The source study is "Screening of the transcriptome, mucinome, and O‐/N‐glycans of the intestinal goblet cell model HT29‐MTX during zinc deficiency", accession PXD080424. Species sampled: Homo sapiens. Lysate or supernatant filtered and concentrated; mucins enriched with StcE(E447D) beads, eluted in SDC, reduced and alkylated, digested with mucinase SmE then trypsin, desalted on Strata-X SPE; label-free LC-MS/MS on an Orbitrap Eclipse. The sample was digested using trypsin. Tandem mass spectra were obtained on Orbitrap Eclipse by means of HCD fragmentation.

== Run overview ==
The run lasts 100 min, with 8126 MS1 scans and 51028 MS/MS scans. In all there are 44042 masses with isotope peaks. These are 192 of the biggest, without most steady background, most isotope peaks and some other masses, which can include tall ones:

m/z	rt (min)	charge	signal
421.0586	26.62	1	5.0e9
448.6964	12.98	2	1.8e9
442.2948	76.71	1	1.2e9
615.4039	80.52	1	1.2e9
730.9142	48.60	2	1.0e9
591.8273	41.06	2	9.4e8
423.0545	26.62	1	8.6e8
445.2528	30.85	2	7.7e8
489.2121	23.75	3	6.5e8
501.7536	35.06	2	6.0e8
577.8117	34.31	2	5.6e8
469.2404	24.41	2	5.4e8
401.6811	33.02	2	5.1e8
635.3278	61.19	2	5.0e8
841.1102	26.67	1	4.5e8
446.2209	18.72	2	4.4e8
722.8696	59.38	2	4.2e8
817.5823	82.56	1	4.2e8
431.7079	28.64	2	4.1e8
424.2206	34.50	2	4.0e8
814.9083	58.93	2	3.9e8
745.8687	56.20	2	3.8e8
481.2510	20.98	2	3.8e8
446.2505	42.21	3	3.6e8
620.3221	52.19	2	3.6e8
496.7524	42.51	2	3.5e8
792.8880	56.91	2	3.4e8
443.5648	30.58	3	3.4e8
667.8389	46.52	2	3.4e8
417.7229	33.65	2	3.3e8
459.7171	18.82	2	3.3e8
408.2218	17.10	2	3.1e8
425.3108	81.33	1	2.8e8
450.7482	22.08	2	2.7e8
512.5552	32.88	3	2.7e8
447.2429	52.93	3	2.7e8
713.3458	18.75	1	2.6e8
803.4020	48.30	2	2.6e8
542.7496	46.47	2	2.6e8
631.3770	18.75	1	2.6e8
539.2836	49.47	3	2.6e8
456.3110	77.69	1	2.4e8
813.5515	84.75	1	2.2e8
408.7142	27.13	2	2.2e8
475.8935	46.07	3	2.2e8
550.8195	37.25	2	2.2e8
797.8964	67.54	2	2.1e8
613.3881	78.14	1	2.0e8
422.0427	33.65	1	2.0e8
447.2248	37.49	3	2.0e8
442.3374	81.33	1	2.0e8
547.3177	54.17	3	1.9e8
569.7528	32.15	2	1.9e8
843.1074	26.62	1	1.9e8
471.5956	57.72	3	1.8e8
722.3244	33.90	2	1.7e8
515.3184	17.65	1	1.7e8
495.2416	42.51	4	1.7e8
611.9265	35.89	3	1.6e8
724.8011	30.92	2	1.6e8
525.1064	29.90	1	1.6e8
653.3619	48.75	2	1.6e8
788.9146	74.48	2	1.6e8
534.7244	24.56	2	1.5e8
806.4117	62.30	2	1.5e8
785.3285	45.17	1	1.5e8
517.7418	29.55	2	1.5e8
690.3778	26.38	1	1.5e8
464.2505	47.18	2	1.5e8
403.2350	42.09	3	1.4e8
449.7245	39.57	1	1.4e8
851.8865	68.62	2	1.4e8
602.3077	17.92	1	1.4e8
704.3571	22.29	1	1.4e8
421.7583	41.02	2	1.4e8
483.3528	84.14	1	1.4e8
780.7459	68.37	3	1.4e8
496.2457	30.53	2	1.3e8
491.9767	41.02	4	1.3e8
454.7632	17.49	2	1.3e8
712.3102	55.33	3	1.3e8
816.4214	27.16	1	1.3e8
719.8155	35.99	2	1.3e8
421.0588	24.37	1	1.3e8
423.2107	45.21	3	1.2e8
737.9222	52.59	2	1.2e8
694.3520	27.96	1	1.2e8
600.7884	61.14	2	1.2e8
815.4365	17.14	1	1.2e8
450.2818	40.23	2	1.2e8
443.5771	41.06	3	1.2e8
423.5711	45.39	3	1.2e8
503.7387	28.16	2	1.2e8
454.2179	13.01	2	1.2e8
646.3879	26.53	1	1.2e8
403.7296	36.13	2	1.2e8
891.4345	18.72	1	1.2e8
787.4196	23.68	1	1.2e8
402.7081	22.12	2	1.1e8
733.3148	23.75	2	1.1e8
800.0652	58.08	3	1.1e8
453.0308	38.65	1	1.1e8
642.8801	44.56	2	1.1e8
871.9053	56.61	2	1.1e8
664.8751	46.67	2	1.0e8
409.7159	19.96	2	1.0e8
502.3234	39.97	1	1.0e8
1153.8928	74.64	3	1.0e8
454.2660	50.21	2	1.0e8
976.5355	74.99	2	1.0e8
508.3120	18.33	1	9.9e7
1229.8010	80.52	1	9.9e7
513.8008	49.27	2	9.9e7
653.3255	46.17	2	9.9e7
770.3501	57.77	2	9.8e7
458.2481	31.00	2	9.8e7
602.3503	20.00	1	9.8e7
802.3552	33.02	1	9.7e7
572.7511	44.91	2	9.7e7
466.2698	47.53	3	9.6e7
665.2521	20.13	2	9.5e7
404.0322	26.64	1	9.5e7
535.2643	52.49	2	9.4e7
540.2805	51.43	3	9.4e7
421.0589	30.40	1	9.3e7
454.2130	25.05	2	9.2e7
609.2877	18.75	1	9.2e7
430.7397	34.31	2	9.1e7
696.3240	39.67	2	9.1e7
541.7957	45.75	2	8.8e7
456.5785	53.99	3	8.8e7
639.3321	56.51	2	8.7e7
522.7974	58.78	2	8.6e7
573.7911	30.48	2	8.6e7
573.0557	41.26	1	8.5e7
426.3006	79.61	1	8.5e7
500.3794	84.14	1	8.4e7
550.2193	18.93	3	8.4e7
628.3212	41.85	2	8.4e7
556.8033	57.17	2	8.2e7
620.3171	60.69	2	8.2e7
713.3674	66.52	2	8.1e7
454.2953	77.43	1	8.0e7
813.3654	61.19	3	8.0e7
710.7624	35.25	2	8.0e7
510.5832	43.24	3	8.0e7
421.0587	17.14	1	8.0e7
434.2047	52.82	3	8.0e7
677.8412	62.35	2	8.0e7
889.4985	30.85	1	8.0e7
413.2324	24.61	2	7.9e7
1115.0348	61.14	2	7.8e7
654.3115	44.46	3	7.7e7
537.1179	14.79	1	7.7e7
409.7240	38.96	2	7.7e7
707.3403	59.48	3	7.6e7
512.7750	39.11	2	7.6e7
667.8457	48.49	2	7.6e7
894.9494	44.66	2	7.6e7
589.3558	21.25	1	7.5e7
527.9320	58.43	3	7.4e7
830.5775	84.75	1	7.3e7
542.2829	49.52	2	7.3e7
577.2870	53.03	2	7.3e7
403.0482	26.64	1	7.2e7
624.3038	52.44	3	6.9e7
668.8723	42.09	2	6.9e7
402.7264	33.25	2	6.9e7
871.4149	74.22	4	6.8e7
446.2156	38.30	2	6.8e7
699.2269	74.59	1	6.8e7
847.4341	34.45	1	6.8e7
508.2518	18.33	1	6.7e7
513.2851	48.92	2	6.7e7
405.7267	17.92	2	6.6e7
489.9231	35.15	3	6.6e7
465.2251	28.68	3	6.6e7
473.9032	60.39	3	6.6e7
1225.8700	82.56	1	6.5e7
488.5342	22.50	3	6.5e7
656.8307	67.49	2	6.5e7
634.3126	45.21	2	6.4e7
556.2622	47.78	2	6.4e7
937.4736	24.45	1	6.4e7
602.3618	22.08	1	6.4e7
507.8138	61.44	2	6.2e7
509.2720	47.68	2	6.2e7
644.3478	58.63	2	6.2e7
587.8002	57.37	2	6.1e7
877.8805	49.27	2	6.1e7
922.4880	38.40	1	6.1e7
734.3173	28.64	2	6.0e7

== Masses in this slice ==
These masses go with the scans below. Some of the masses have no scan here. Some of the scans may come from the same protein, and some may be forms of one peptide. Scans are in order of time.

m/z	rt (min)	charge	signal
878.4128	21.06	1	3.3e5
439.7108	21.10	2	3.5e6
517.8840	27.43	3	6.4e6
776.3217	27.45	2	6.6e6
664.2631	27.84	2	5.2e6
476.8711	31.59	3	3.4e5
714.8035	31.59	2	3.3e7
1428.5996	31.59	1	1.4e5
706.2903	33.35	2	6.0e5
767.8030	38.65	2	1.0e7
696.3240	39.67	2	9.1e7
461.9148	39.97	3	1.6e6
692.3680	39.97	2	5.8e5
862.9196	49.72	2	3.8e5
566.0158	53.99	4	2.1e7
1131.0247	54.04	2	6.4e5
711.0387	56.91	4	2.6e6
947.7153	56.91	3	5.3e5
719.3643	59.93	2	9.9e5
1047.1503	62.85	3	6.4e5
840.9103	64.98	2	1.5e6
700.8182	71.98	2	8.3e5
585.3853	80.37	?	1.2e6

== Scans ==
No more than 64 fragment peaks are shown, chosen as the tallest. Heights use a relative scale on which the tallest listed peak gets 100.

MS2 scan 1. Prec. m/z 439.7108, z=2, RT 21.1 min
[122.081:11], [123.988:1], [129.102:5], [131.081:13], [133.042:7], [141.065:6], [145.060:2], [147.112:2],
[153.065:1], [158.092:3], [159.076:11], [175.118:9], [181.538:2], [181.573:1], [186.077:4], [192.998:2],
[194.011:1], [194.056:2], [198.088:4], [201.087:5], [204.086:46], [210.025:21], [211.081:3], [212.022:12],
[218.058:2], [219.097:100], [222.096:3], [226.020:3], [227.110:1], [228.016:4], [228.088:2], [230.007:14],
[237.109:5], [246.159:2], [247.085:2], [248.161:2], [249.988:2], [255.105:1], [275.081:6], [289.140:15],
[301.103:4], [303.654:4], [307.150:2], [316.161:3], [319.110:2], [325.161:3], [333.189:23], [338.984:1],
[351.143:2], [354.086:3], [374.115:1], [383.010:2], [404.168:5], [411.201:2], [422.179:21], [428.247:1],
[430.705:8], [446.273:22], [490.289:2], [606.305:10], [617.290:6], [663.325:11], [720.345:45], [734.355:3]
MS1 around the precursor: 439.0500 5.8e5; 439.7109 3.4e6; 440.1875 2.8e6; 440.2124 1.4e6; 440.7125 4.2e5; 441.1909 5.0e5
Candidate sequences:
1. GTGGC(cam)ISAR (0.99)
From: Mucin-5AC (MUC5AC, P98088)
Annotated peaks: a2 at 131.081, immonium C(cam) at 133.042, b2-H2O at 141.065, y1-NH3 at 158.092, b2 at 159.076, y1 at 175.118, b3-H2O at 198.088, y2 at 246.159, b4-H2O at 255.105, int. GGC(cam) at 275.081, y5++ at 303.654, y3-NH3 at 316.161, y3 at 333.189, y8++ at 411.201, precursor-H2O++ at 430.705, y4 at 446.273, y5 at 606.305, y6 at 663.325, y7 at 720.345

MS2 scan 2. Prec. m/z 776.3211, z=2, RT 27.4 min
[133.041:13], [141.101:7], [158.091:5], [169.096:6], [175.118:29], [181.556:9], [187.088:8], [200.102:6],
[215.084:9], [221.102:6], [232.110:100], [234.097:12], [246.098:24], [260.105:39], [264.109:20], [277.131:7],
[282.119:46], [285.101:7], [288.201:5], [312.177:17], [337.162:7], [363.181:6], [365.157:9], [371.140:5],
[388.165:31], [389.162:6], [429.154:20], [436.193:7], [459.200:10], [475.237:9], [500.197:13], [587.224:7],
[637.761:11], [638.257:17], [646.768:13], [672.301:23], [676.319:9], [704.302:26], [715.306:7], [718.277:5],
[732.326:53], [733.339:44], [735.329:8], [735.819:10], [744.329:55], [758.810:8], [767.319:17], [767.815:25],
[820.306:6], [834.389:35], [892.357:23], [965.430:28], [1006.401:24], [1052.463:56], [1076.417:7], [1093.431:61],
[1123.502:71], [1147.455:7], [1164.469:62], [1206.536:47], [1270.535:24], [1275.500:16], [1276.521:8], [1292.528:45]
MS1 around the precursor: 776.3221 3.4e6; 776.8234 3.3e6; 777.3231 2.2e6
Candidate sequences:
1. C(cam)VQASNC(cam)PC(cam)YHR (0.90)
From: Mucin-5AC (MUC5AC, P98088)
Annotated peaks: a1 at 133.041, y1-NH3 at 158.091, y1 at 175.118, int. QA at 200.102, a2 at 232.110, b2 at 260.105, y2 at 312.177, b3-NH3 at 371.140, b3 at 388.165, b4 at 459.200, y3 at 475.237, y10-H2O++ at 637.761, y10-NH3++ at 638.257, y10++ at 646.768, y5-NH3 at 715.306, y5 at 732.326, precursor-H2O++ at 767.319, precursor-H2O++ isotope at 767.815, b7 at 820.306, y6 at 892.357, y7 at 1006.401, y8-NH3 at 1076.417, y8 at 1093.431, y9-NH3 at 1147.455, y9 at 1164.469, y10-NH3 at 1275.500, y10 at 1292.528

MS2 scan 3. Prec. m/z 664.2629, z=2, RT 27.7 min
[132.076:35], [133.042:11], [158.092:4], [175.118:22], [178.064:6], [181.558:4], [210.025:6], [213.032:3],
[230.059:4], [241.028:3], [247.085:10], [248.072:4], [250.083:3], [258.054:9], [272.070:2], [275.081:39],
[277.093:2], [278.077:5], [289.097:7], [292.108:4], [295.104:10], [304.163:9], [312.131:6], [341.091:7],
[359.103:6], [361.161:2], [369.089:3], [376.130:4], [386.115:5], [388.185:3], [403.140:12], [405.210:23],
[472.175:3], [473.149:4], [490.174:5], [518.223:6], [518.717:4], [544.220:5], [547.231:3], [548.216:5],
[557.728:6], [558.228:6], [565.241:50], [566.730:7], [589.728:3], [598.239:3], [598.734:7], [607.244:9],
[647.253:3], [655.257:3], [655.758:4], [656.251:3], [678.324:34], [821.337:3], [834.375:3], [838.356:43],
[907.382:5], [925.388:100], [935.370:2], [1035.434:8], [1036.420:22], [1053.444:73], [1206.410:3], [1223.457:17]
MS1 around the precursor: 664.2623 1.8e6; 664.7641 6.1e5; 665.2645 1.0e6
Candidate sequences:
1. NC(cam)QSC(cam)LC(cam)TER (0.99)
From: Mucin-5AC (MUC5AC, P98088)
Annotated peaks: immonium C(cam) at 133.042, y1-NH3 at 158.092, y1 at 175.118, int. SC(cam)-H2O at 230.059, a2 at 247.085, int. SC(cam) at 248.072, b2-NH3 at 258.054, b2 at 275.081, int. C(cam)Q at 289.097, y2 at 304.163, int. C(cam)QS at 376.130, b3-NH3 at 386.115, y3-NH3 at 388.185, b3 at 403.140, y3 at 405.210, b4-NH3 at 473.149, b4 at 490.174, y8-H2O++ at 518.223, y8-NH3++ at 518.717, y4-H2O at 547.231, y4-NH3 at 548.216, y4 at 565.241, y9-H2O++ at 598.239, y9-NH3++ at 598.734, y9++ at 607.244, precursor-H2O++ at 655.257, precursor-NH3++ at 655.758, y5 at 678.324, y6-NH3 at 821.337, y6 at 838.356, y7-H2O at 907.382, y7 at 925.388, y8-H2O at 1035.434, y8-NH3 at 1036.420, y8 at 1053.444

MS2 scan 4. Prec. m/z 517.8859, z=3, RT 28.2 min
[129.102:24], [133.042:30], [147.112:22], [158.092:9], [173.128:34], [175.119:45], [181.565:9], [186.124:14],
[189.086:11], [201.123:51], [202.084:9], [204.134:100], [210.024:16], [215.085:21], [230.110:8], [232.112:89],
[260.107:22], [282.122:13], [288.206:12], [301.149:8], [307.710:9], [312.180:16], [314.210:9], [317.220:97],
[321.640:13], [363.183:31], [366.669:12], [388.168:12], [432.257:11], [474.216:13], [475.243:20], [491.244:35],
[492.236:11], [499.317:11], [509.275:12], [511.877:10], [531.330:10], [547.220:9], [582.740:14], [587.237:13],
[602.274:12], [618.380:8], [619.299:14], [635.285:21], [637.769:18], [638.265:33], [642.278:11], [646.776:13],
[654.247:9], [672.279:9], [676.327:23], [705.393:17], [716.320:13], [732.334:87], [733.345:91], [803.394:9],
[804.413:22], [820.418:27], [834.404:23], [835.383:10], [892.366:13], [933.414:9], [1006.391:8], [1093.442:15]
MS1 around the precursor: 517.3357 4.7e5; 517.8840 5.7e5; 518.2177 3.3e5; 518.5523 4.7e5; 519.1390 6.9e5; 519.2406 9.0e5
Same neutral mass as scan 2, at another charge. The peaks in common include scan 2's y1, y2, y3, y5, y6, y7, y8 and y10++.
Candidate sequences:
1. C(cam)VQASNC(cam)PC(cam)YHR (0.90)
From: Mucin-5AC (MUC5AC, P98088)
Annotated peaks: a1 at 133.042, y1-NH3 at 158.092, y1 at 175.119, a2 at 232.112, b2 at 260.107, y2 at 312.180, y5++ at 366.669, b3 at 388.168, y3 at 475.243, precursor-H2O+++ at 511.877, y8++ at 547.220, y9++ at 582.740, y4 at 635.285, y10-H2O++ at 637.769, y10-NH3++ at 638.265, b6-H2O at 642.278, y10++ at 646.776, y5 at 732.334, y6 at 892.366, y7 at 1006.391, y8 at 1093.442

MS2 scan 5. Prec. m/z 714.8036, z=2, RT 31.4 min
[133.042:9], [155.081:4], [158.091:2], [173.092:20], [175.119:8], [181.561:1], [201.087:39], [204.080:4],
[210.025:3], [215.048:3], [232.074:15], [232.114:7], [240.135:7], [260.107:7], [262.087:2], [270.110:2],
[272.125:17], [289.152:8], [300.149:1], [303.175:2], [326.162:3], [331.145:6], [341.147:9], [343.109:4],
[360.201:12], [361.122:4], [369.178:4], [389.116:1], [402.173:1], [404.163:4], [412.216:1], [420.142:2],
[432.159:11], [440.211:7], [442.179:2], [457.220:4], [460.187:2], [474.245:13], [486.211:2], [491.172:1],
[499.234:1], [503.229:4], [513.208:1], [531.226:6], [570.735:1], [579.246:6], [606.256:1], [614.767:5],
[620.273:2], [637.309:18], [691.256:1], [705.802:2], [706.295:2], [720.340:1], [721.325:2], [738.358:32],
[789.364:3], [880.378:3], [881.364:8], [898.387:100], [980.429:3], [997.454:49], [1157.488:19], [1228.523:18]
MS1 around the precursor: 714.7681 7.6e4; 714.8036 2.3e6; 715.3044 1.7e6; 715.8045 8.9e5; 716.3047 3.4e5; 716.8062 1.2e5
Candidate sequences:
1. AEAC(cam)VC(cam)TYNGQR (0.99)
From: Mucin-5AC (MUC5AC, P98088)
Annotated peaks: immonium C(cam) at 133.042, y1-NH3 at 158.091, a2 at 173.092, y1 at 175.119, b2 at 201.087, int. AC(cam)-CO at 204.080, int. AC(cam) at 232.074, int. C(cam)V-CO at 232.114, int. C(cam)V at 260.107, int. C(cam)T at 262.087, b3 at 272.125, y2 at 303.175, int. AC(cam)V at 331.145, int. EAC(cam)-H2O at 343.109, y3 at 360.201, int. EAC(cam) at 361.122, a4 at 404.163, int. C(cam)VC(cam) at 420.142, b4 at 432.159, y4-NH3 at 457.220, int. EAC(cam)V at 460.187, y4 at 474.245, y8++ at 499.234, a5 at 503.229, b5-H2O at 513.208, b5 at 531.226, y9-NH3++ at 570.735, y9++ at 579.246, y10-NH3++ at 606.256, y10++ at 614.767, y5 at 637.309, b6 at 691.256, precursor-H2O++ at 705.802, precursor-NH3++ at 706.295, y6-H2O at 720.340, y6-NH3 at 721.325, y6 at 738.358, y7-H2O at 880.378, y7-NH3 at 881.364, y7 at 898.387, y8-NH3 at 980.429, y8 at 997.454, y9 at 1157.488, y10 at 1228.523

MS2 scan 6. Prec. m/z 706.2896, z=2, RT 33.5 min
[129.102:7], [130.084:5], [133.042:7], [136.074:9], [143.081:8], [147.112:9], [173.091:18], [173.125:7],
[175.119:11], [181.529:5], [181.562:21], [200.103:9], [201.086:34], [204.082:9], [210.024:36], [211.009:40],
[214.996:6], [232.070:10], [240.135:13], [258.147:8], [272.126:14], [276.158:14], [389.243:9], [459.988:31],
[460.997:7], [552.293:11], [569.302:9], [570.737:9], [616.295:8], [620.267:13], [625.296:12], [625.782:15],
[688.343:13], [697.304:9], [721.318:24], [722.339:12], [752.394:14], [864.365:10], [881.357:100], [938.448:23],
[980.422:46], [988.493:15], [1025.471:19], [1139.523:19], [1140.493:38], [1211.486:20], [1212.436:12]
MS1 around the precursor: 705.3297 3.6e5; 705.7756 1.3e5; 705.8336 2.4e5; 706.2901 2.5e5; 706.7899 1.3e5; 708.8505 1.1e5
Candidate sequences:
1. AEAC(cam)VC(cam)TYN(-nh3)GQR (0.45)
2. AEAC(cam)VC(cam)TYNGQ(-nh3)R (0.25)
3. none of these (0.30)
The site of the modification is ambiguous.
From: Mucin-5AC (MUC5AC, P98088), if the peptide is right
Annotated peaks under the best match: immonium C(cam) at 133.042, immonium Y at 136.074, a2 at 173.091, y1 at 175.119, b2 at 201.086, b3 at 272.126, y9++ at 570.737, y5 at 620.267, y6 at 721.318, y7 at 881.357, y8 at 980.422, y10 at 1211.486

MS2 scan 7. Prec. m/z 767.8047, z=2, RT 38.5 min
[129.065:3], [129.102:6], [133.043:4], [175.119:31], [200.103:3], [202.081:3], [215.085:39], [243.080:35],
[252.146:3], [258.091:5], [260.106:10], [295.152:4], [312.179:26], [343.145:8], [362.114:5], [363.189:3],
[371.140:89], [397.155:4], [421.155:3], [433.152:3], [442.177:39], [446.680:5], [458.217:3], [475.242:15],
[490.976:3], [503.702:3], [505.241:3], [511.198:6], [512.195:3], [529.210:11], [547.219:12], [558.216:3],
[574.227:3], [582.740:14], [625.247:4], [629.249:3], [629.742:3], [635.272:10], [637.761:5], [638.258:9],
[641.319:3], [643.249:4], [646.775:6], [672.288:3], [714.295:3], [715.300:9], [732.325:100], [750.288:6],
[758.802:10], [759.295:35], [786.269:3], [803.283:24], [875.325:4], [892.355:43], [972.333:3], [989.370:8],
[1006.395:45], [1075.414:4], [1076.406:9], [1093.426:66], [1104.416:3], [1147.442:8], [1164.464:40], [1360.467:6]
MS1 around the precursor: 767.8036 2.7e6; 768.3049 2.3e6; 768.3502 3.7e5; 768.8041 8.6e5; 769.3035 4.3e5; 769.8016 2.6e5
Relative to scan 2, this peptide measures about 17.03 Da lighter. Shared peaks include scan 2's y2, y3, y5, y6, y7, y8, y9 and y10++. Moved by the same mass: that scan's b2 to 243.080, b3 to 371.140, b4 to 442.177, b7 to 803.283.
Candidate sequences:
1. C(pyrocam)VQASNC(cam)PC(cam)YHR (0.75)
2. none of these (0.25)
From: Mucin-5AC (MUC5AC, P98088), if the peptide is right
Annotated peaks: immonium C(cam) at 133.043, y1 at 175.119, int. QA at 200.103, int. SN at 202.081, a2 at 215.085, b2 at 243.080, int. C(cam)P at 258.091, y2-NH3 at 295.152, y2 at 312.179, a3 at 343.145, int. SNC(cam) at 362.114, b3 at 371.140, int. PC(cam)Y at 421.155, int. ASNC(cam) at 433.152, b4 at 442.177, y6++ at 446.680, y3-NH3 at 458.217, y3 at 475.242, y7++ at 503.702, b5-H2O at 511.198, b5 at 529.210, y8++ at 547.219, int. PC(cam)YH at 558.216, y9-NH3++ at 574.227, y9++ at 582.740, b6-H2O at 625.247, y4 at 635.272, y10-H2O++ at 637.761, y10-NH3++ at 638.258, b6 at 643.249, y10++ at 646.775, y5-NH3 at 715.300, y5 at 732.325, precursor-H2O++ at 758.802, precursor-NH3++ at 759.295, b7-NH3 at 786.269, b7 at 803.283, y6-NH3 at 875.325, y6 at 892.355, y7-NH3 at 989.370, y7 at 1006.395, y8-H2O at 1075.414, y8-NH3 at 1076.406, y8 at 1093.426, y9-NH3 at 1147.442, y9 at 1164.464, b11 at 1360.467

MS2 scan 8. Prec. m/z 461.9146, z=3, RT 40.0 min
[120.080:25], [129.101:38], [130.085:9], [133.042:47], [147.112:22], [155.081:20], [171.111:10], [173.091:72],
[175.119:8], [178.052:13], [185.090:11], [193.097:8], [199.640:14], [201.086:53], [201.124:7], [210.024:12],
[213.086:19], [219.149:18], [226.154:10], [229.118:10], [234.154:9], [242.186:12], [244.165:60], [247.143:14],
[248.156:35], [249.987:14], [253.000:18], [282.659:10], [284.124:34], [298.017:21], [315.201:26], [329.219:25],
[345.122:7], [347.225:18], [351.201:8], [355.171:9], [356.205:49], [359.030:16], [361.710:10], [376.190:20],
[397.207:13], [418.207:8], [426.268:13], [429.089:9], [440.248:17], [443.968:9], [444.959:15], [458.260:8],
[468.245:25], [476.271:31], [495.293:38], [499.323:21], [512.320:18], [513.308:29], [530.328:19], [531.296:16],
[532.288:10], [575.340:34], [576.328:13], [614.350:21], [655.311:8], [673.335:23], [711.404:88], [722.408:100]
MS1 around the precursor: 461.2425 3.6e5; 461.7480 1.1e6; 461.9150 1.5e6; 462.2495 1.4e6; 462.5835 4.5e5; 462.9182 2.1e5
Candidate sequences:
1. KLSPSC(cam)PDALAPK (0.99)
From: Mucin-5AC (MUC5AC, P98088) (or a close relative)
Annotated peaks: y1-H2O at 129.101, y1-NH3 at 130.085, immonium C(cam) at 133.042, y1 at 147.112, y2-H2O at 226.154, b2 at 242.186, y2 at 244.165, int. PDA at 284.124, y3 at 315.201, b3 at 329.219, int. PSC(cam) at 345.122, y7++ at 356.205, int. PDAL at 397.207, b4 at 426.268, int. PDALA at 468.245, b5-H2O at 495.293, y5 at 499.323, b5 at 513.308, y6 at 614.350, b6-H2O at 655.311, b6 at 673.335, y7 at 711.404

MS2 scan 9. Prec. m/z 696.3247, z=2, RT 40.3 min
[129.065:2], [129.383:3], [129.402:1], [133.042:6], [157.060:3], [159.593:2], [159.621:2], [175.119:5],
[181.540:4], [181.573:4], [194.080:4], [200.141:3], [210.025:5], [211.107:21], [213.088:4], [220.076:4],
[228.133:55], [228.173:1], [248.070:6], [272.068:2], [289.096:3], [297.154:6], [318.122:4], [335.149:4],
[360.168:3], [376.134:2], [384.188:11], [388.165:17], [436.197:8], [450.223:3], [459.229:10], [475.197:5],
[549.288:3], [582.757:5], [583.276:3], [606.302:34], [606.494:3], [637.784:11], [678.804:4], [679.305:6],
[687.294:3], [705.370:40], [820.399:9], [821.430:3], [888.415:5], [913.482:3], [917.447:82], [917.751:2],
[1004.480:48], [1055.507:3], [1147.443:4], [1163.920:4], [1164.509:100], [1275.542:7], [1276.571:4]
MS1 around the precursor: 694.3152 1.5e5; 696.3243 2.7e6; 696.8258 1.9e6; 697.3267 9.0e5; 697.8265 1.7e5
Candidate sequences:
1. VQC(cam)SPDVGLTC(cam)R (0.99)
From: Mucin-5AC (MUC5AC, P98088)
Annotated peaks: immonium C(cam) at 133.042, y1 at 175.119, a2 at 200.141, b2-NH3 at 211.107, int. PD at 213.088, int. C(cam)S-CO at 220.076, b2 at 228.133, int. C(cam)S at 248.070, int. QC(cam) at 289.096, y2-NH3 at 318.122, y2 at 335.149, a3 at 360.168, b3 at 388.165, y3 at 436.197, y8-H2O++ at 450.223, y8++ at 459.229, b4 at 475.197, y10++ at 582.757, y5 at 606.302, y11-H2O++ at 637.784, y6 at 705.370, y7 at 820.399, y8 at 917.447, y9 at 1004.480, y10 at 1164.509, y11-NH3 at 1275.542

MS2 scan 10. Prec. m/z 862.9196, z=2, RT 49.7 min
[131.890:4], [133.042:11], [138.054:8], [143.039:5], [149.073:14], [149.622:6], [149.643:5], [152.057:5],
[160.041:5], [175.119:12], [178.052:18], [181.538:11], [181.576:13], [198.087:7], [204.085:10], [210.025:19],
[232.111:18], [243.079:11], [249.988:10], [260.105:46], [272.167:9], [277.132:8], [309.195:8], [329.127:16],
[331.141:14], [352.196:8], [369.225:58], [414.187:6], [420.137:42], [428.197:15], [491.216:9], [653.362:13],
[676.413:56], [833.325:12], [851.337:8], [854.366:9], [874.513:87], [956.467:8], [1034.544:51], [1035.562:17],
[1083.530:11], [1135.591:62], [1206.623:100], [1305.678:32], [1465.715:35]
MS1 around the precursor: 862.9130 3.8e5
Candidate sequences:
1. MQC(cam)VATC(cam)PTPPLPPR (0.99)
From: Mucin-5AC (MUC5AC, P98088)
Annotated peaks: immonium C(cam) at 133.042, y1 at 175.119, a2 at 232.111, b2-NH3 at 243.079, b2 at 260.105, y2 at 272.167, int. C(cam)VA at 331.141, y3-NH3 at 352.196, y3 at 369.225, b3 at 420.137, y12++ at 653.362, y6 at 676.413, y8 at 874.513, y9 at 1034.544, y10 at 1135.591, y11 at 1206.623, y12 at 1305.678, y13 at 1465.715

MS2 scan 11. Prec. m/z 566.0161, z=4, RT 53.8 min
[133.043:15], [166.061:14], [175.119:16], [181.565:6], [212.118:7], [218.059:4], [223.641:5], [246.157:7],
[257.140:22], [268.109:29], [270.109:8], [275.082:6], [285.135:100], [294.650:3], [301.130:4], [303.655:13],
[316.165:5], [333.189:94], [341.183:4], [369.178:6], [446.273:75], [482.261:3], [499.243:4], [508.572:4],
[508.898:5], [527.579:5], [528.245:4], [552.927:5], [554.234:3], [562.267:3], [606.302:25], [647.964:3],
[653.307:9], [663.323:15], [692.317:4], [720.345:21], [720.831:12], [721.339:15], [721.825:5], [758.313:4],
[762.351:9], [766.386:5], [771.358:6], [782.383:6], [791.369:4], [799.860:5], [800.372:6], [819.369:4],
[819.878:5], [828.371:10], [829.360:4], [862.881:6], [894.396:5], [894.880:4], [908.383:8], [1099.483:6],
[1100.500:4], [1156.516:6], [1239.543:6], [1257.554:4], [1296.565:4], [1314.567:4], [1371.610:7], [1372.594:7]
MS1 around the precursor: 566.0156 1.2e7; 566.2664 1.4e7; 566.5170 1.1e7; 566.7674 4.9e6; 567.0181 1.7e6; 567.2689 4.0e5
Compared with scan 1, this peptide measures about 1382.63 Da heavier. Recurring here: scan 1's y1, y2, y3, y4, y5, y5++, y6 and y7.
Candidate sequences:
1. FHPGDVIYHTTDGTGGC(cam)ISAR (0.99)
From: Mucin-5AC (MUC5AC, P98088)
Annotated peaks: immonium C(cam) at 133.043, y1 at 175.119, int. GC(cam) at 218.059, y4++ at 223.641, y2 at 246.157, a2 at 257.140, int. PGD at 270.109, int. GGC(cam) at 275.082, b2 at 285.135, y5-H2O++ at 294.650, int. YH at 301.130, y5++ at 303.655, y3-NH3 at 316.165, y3 at 333.189, int. PGDV at 369.178, y4 at 446.273, int. PGDVI at 482.261, b5 at 554.234, y5 at 606.302, b6 at 653.307, y6 at 663.323, b12++ at 692.317, y7 at 720.345, b13++ at 720.831, b13++ isotope at 721.339, b14-H2O++ at 762.351, b7 at 766.386, b14++ at 771.358, b15++ at 799.860, b16-H2O++ at 819.369, b16-H2O++ isotope at 819.878, b16++ at 828.371, b17++ at 908.383, y13-H2O at 1314.567

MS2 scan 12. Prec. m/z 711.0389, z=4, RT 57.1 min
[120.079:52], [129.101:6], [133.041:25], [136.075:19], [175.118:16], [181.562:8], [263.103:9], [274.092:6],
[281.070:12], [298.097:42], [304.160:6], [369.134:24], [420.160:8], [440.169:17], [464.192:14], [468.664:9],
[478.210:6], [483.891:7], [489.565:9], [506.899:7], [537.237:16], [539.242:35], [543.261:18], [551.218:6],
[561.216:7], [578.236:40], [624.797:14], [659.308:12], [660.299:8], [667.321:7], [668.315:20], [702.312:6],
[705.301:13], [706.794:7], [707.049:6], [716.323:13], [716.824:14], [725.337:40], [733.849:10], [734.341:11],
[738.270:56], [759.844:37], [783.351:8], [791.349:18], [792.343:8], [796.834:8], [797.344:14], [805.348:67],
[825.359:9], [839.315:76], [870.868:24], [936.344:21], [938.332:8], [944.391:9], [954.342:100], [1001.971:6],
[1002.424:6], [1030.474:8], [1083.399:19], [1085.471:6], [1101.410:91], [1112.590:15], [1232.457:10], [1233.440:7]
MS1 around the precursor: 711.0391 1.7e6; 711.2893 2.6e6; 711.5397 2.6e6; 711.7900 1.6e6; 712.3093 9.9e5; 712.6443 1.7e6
Candidate sequences:
1. C(cam)HAAVKPGTYYSNC(cam)MFDTC(cam)NC(cam)ER (0.99)
From: Mucin-5AC (MUC5AC, P98088)
Annotated peaks: immonium F at 120.079, a1 at 133.041, immonium Y at 136.075, y1 at 175.118, int. FD at 263.103, b2 at 298.097, y2 at 304.160, b3 at 369.134, y6++ at 420.160, b4 at 440.169, y3 at 464.192, y7-H2O++ at 468.664, b13+++ at 483.891, b14+++ at 537.237, b5 at 539.242, b10++ at 543.261, y8++ at 551.218, y4-NH3 at 561.216, y4 at 578.236, b11++ at 624.797, b12-H2O++ at 659.308, b6 at 667.321, b12++ at 668.315, precursor-NH3++++ at 706.794, precursor-NH3++++ isotope at 707.049, b13-H2O++ at 716.323, b13-NH3++ at 716.824, b13++ at 725.337, y5 at 738.270, b14-NH3++ at 796.834, b14++ at 805.348, y6 at 839.315, b15++ at 870.868, y7-H2O at 936.344, b16++ at 944.391, y7 at 954.342, y8-H2O at 1083.399, y8 at 1101.410, y9 at 1232.457

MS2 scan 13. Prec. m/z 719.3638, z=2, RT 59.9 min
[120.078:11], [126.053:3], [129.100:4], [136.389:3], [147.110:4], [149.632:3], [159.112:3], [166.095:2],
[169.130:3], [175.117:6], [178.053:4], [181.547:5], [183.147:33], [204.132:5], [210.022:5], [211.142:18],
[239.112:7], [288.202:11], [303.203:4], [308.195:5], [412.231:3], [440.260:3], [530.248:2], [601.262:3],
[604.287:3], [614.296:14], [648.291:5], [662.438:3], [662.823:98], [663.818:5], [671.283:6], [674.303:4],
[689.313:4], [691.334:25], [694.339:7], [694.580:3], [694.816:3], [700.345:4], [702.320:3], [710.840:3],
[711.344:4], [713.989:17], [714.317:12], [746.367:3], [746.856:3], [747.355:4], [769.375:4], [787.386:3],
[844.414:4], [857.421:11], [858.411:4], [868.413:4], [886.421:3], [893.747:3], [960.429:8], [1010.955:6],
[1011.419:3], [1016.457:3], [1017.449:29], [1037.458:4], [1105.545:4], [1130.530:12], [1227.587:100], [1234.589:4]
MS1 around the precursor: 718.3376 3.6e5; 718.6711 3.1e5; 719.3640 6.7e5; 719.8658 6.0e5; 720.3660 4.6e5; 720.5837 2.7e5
Candidate sequences:
1. LPPIC(cam)YNYEIR (0.99)
From: Mucin-5AC (MUC5AC, P98088)
Annotated peaks: y1 at 175.117, a2 at 183.147, b2 at 211.142, y2 at 288.202, b3 at 308.195, y9++ at 614.296, y10++ at 662.823, y5 at 694.339, precursor-NH3++ at 710.840, precursor-NH3++ isotope at 711.344, y6 at 857.421, b7 at 858.411, y7 at 1017.449, y8 at 1130.530, y9 at 1227.587

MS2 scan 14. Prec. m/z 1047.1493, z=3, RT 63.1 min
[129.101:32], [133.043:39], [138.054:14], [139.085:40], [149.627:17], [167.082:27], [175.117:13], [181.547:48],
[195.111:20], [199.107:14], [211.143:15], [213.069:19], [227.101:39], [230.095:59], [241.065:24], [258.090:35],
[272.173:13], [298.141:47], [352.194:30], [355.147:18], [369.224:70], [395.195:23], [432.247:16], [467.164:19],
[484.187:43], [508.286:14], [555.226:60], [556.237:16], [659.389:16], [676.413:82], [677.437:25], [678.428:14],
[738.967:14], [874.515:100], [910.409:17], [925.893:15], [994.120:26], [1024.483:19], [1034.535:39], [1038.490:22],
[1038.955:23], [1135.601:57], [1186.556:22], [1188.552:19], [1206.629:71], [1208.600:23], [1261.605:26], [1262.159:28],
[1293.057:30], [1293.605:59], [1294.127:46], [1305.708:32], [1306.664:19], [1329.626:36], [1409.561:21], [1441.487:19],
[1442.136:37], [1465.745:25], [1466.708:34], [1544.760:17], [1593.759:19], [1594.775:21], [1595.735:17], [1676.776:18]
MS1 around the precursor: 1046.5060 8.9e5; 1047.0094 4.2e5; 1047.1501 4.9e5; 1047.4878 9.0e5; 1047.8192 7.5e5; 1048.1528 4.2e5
Compared with scan 10, this peptide measures about 1414.60 Da heavier. Recurring here: scan 10's y2, y3, y6, y8, y9, y10, y11 and y13.
Candidate sequences:
1. C(cam)PPEAPIFDEDKM(ox)QC(cam)VATC(cam)PTPPLPPR (0.99)
From: Mucin-5AC (MUC5AC, P98088)
Annotated peaks: a1 at 133.043, y1 at 175.117, int. PP at 195.111, int. PT at 199.107, int. PI at 211.143, int. PE at 227.101, a2 at 230.095, b2 at 258.090, y2 at 272.173, int. PEA at 298.141, y3-NH3 at 352.194, b3 at 355.147, y3 at 369.224, int. PPEA at 395.195, b4 at 484.187, b5 at 555.226, y6-NH3 at 659.389, y6 at 676.413, y8 at 874.515, y9 at 1034.535, y10 at 1135.601, y11 at 1206.629, y12 at 1305.708, y13 at 1465.745, y14 at 1593.759, y14 isotope at 1594.775

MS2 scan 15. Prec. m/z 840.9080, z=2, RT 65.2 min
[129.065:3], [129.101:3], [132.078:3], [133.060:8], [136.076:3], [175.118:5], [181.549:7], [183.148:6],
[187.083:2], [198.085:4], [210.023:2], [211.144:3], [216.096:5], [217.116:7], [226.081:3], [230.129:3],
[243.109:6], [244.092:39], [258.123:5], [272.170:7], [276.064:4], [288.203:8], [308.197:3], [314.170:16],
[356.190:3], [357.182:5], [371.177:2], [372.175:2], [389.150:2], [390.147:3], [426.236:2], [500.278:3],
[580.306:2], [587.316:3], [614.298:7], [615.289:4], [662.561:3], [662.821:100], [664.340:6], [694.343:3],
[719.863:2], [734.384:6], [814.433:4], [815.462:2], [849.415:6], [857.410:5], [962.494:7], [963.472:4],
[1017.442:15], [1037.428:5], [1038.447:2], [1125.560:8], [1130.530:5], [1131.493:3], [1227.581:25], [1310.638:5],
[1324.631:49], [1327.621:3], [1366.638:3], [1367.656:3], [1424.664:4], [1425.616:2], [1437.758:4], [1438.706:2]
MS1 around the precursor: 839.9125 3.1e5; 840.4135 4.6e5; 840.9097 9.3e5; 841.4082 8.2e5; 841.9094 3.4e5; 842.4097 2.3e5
Relative to scan 13, the neutral mass is about 243.09 Da heavier. Recurring here: that scan's y2, y5, y6, y7, y8, y9, y9++ and y10++.
Candidate sequences:
1. N(deam)QLPPIC(cam)YNYEIR (0.80)
2. NQ(deam)LPPIC(cam)YNYEIR (0.15)
The site of the modification is ambiguous.
From: Mucin-5AC (MUC5AC, P98088)
Annotated peaks under the best match: immonium Y at 136.076, y1 at 175.118, int. LP-CO at 183.148, int. LP at 211.144, a2 at 216.096, b2-H2O at 226.081, b2 at 244.092, y2 at 288.203, int. LPP at 308.197, b3 at 357.182, y4 at 580.306, y9++ at 614.298, y10++ at 662.821, y5 at 694.343, y6 at 857.410, y7 at 1017.442, y8 at 1130.530, y9 at 1227.581, y10 at 1324.631

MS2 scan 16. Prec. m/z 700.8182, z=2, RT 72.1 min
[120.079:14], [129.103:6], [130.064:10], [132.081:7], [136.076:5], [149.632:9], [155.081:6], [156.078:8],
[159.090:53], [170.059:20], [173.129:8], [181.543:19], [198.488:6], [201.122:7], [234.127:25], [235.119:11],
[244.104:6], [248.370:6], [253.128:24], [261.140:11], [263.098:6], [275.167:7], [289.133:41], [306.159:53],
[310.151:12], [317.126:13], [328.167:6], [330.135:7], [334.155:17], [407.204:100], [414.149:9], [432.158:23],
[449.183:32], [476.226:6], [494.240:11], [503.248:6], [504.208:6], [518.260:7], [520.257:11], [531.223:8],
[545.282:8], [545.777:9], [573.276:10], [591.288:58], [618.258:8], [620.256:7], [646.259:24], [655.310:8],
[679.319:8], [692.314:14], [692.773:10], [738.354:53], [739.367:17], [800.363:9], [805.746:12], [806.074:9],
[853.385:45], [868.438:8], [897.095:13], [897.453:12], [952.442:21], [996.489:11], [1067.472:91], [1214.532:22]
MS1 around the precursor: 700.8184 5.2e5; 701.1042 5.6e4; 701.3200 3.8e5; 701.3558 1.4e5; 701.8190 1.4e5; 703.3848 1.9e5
Candidate sequences:
1. WFDVDFPSPGPH (0.99)
From: Mucin-5AC (MUC5AC, P98088)
Annotated peaks: immonium F at 120.079, int. PG at 155.081, y1 at 156.078, immonium W at 159.090, y2-H2O at 235.119, y2 at 253.128, a2 at 306.159, y3 at 310.151, b2 at 334.155, y4 at 407.204, b3 at 449.183, y5-H2O at 476.226, y5 at 494.240, y6-H2O at 573.276, y6 at 591.288, precursor-NH3++ at 692.314, y7 at 738.354, y8 at 853.385, y9 at 952.442, y10 at 1067.472, y11 at 1214.532

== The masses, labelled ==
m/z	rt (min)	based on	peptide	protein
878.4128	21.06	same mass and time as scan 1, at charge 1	GTGGC(cam)ISAR	MUC5AC
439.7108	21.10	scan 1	GTGGC(cam)ISAR	MUC5AC
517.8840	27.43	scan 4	C(cam)VQASNC(cam)PC(cam)YHR	MUC5AC
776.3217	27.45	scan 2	C(cam)VQASNC(cam)PC(cam)YHR	MUC5AC
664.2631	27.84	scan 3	NC(cam)QSC(cam)LC(cam)TER	MUC5AC
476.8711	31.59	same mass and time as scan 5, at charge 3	AEAC(cam)VC(cam)TYNGQR	MUC5AC
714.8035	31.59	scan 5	AEAC(cam)VC(cam)TYNGQR	MUC5AC
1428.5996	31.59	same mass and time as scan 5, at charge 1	AEAC(cam)VC(cam)TYNGQR	MUC5AC
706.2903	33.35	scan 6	AEAC(cam)VC(cam)TYN(-nh3)GQR (only a guess)	MUC5AC, if the peptide is right
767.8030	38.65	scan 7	C(pyrocam)VQASNC(cam)PC(cam)YHR (uncertain)	MUC5AC, if the peptide is right
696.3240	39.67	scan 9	VQC(cam)SPDVGLTC(cam)R	MUC5AC
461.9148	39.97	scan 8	KLSPSC(cam)PDALAPK	MUC5AC (or a close relative)
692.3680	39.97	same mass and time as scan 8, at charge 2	KLSPSC(cam)PDALAPK	MUC5AC (or a close relative)
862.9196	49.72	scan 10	MQC(cam)VATC(cam)PTPPLPPR	MUC5AC
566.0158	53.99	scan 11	FHPGDVIYHTTDGTGGC(cam)ISAR	MUC5AC
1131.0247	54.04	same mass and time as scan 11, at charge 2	FHPGDVIYHTTDGTGGC(cam)ISAR	MUC5AC
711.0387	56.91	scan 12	C(cam)HAAVKPGTYYSNC(cam)MFDTC(cam)NC(cam)ER	MUC5AC
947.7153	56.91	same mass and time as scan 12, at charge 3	C(cam)HAAVKPGTYYSNC(cam)MFDTC(cam)NC(cam)ER	MUC5AC
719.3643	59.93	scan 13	LPPIC(cam)YNYEIR	MUC5AC
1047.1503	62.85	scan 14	C(cam)PPEAPIFDEDKM(ox)QC(cam)VATC(cam)PTPPLPPR	MUC5AC
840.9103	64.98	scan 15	N(deam)QLPPIC(cam)YNYEIR (site uncertain)	MUC5AC
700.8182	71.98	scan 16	WFDVDFPSPGPH	MUC5AC
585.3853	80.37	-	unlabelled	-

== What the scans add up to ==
- Scans 1, 2, 3, 4, 5, 8, 9, 10, 11, 12, 13, 14, 15 and 16: 13 peptides of Mucin-5AC (MUC5AC, P98088). These scans cover residues 644-666, 755-766, 1066-1078, 1210-1236, 1255-1264, 1272-1304, 1446-1457, 1655-1667 and 1752-1763 of its 5654 residues. 1 of the peptides could also come from a close relative. Scans 6 and 7 may belong here too.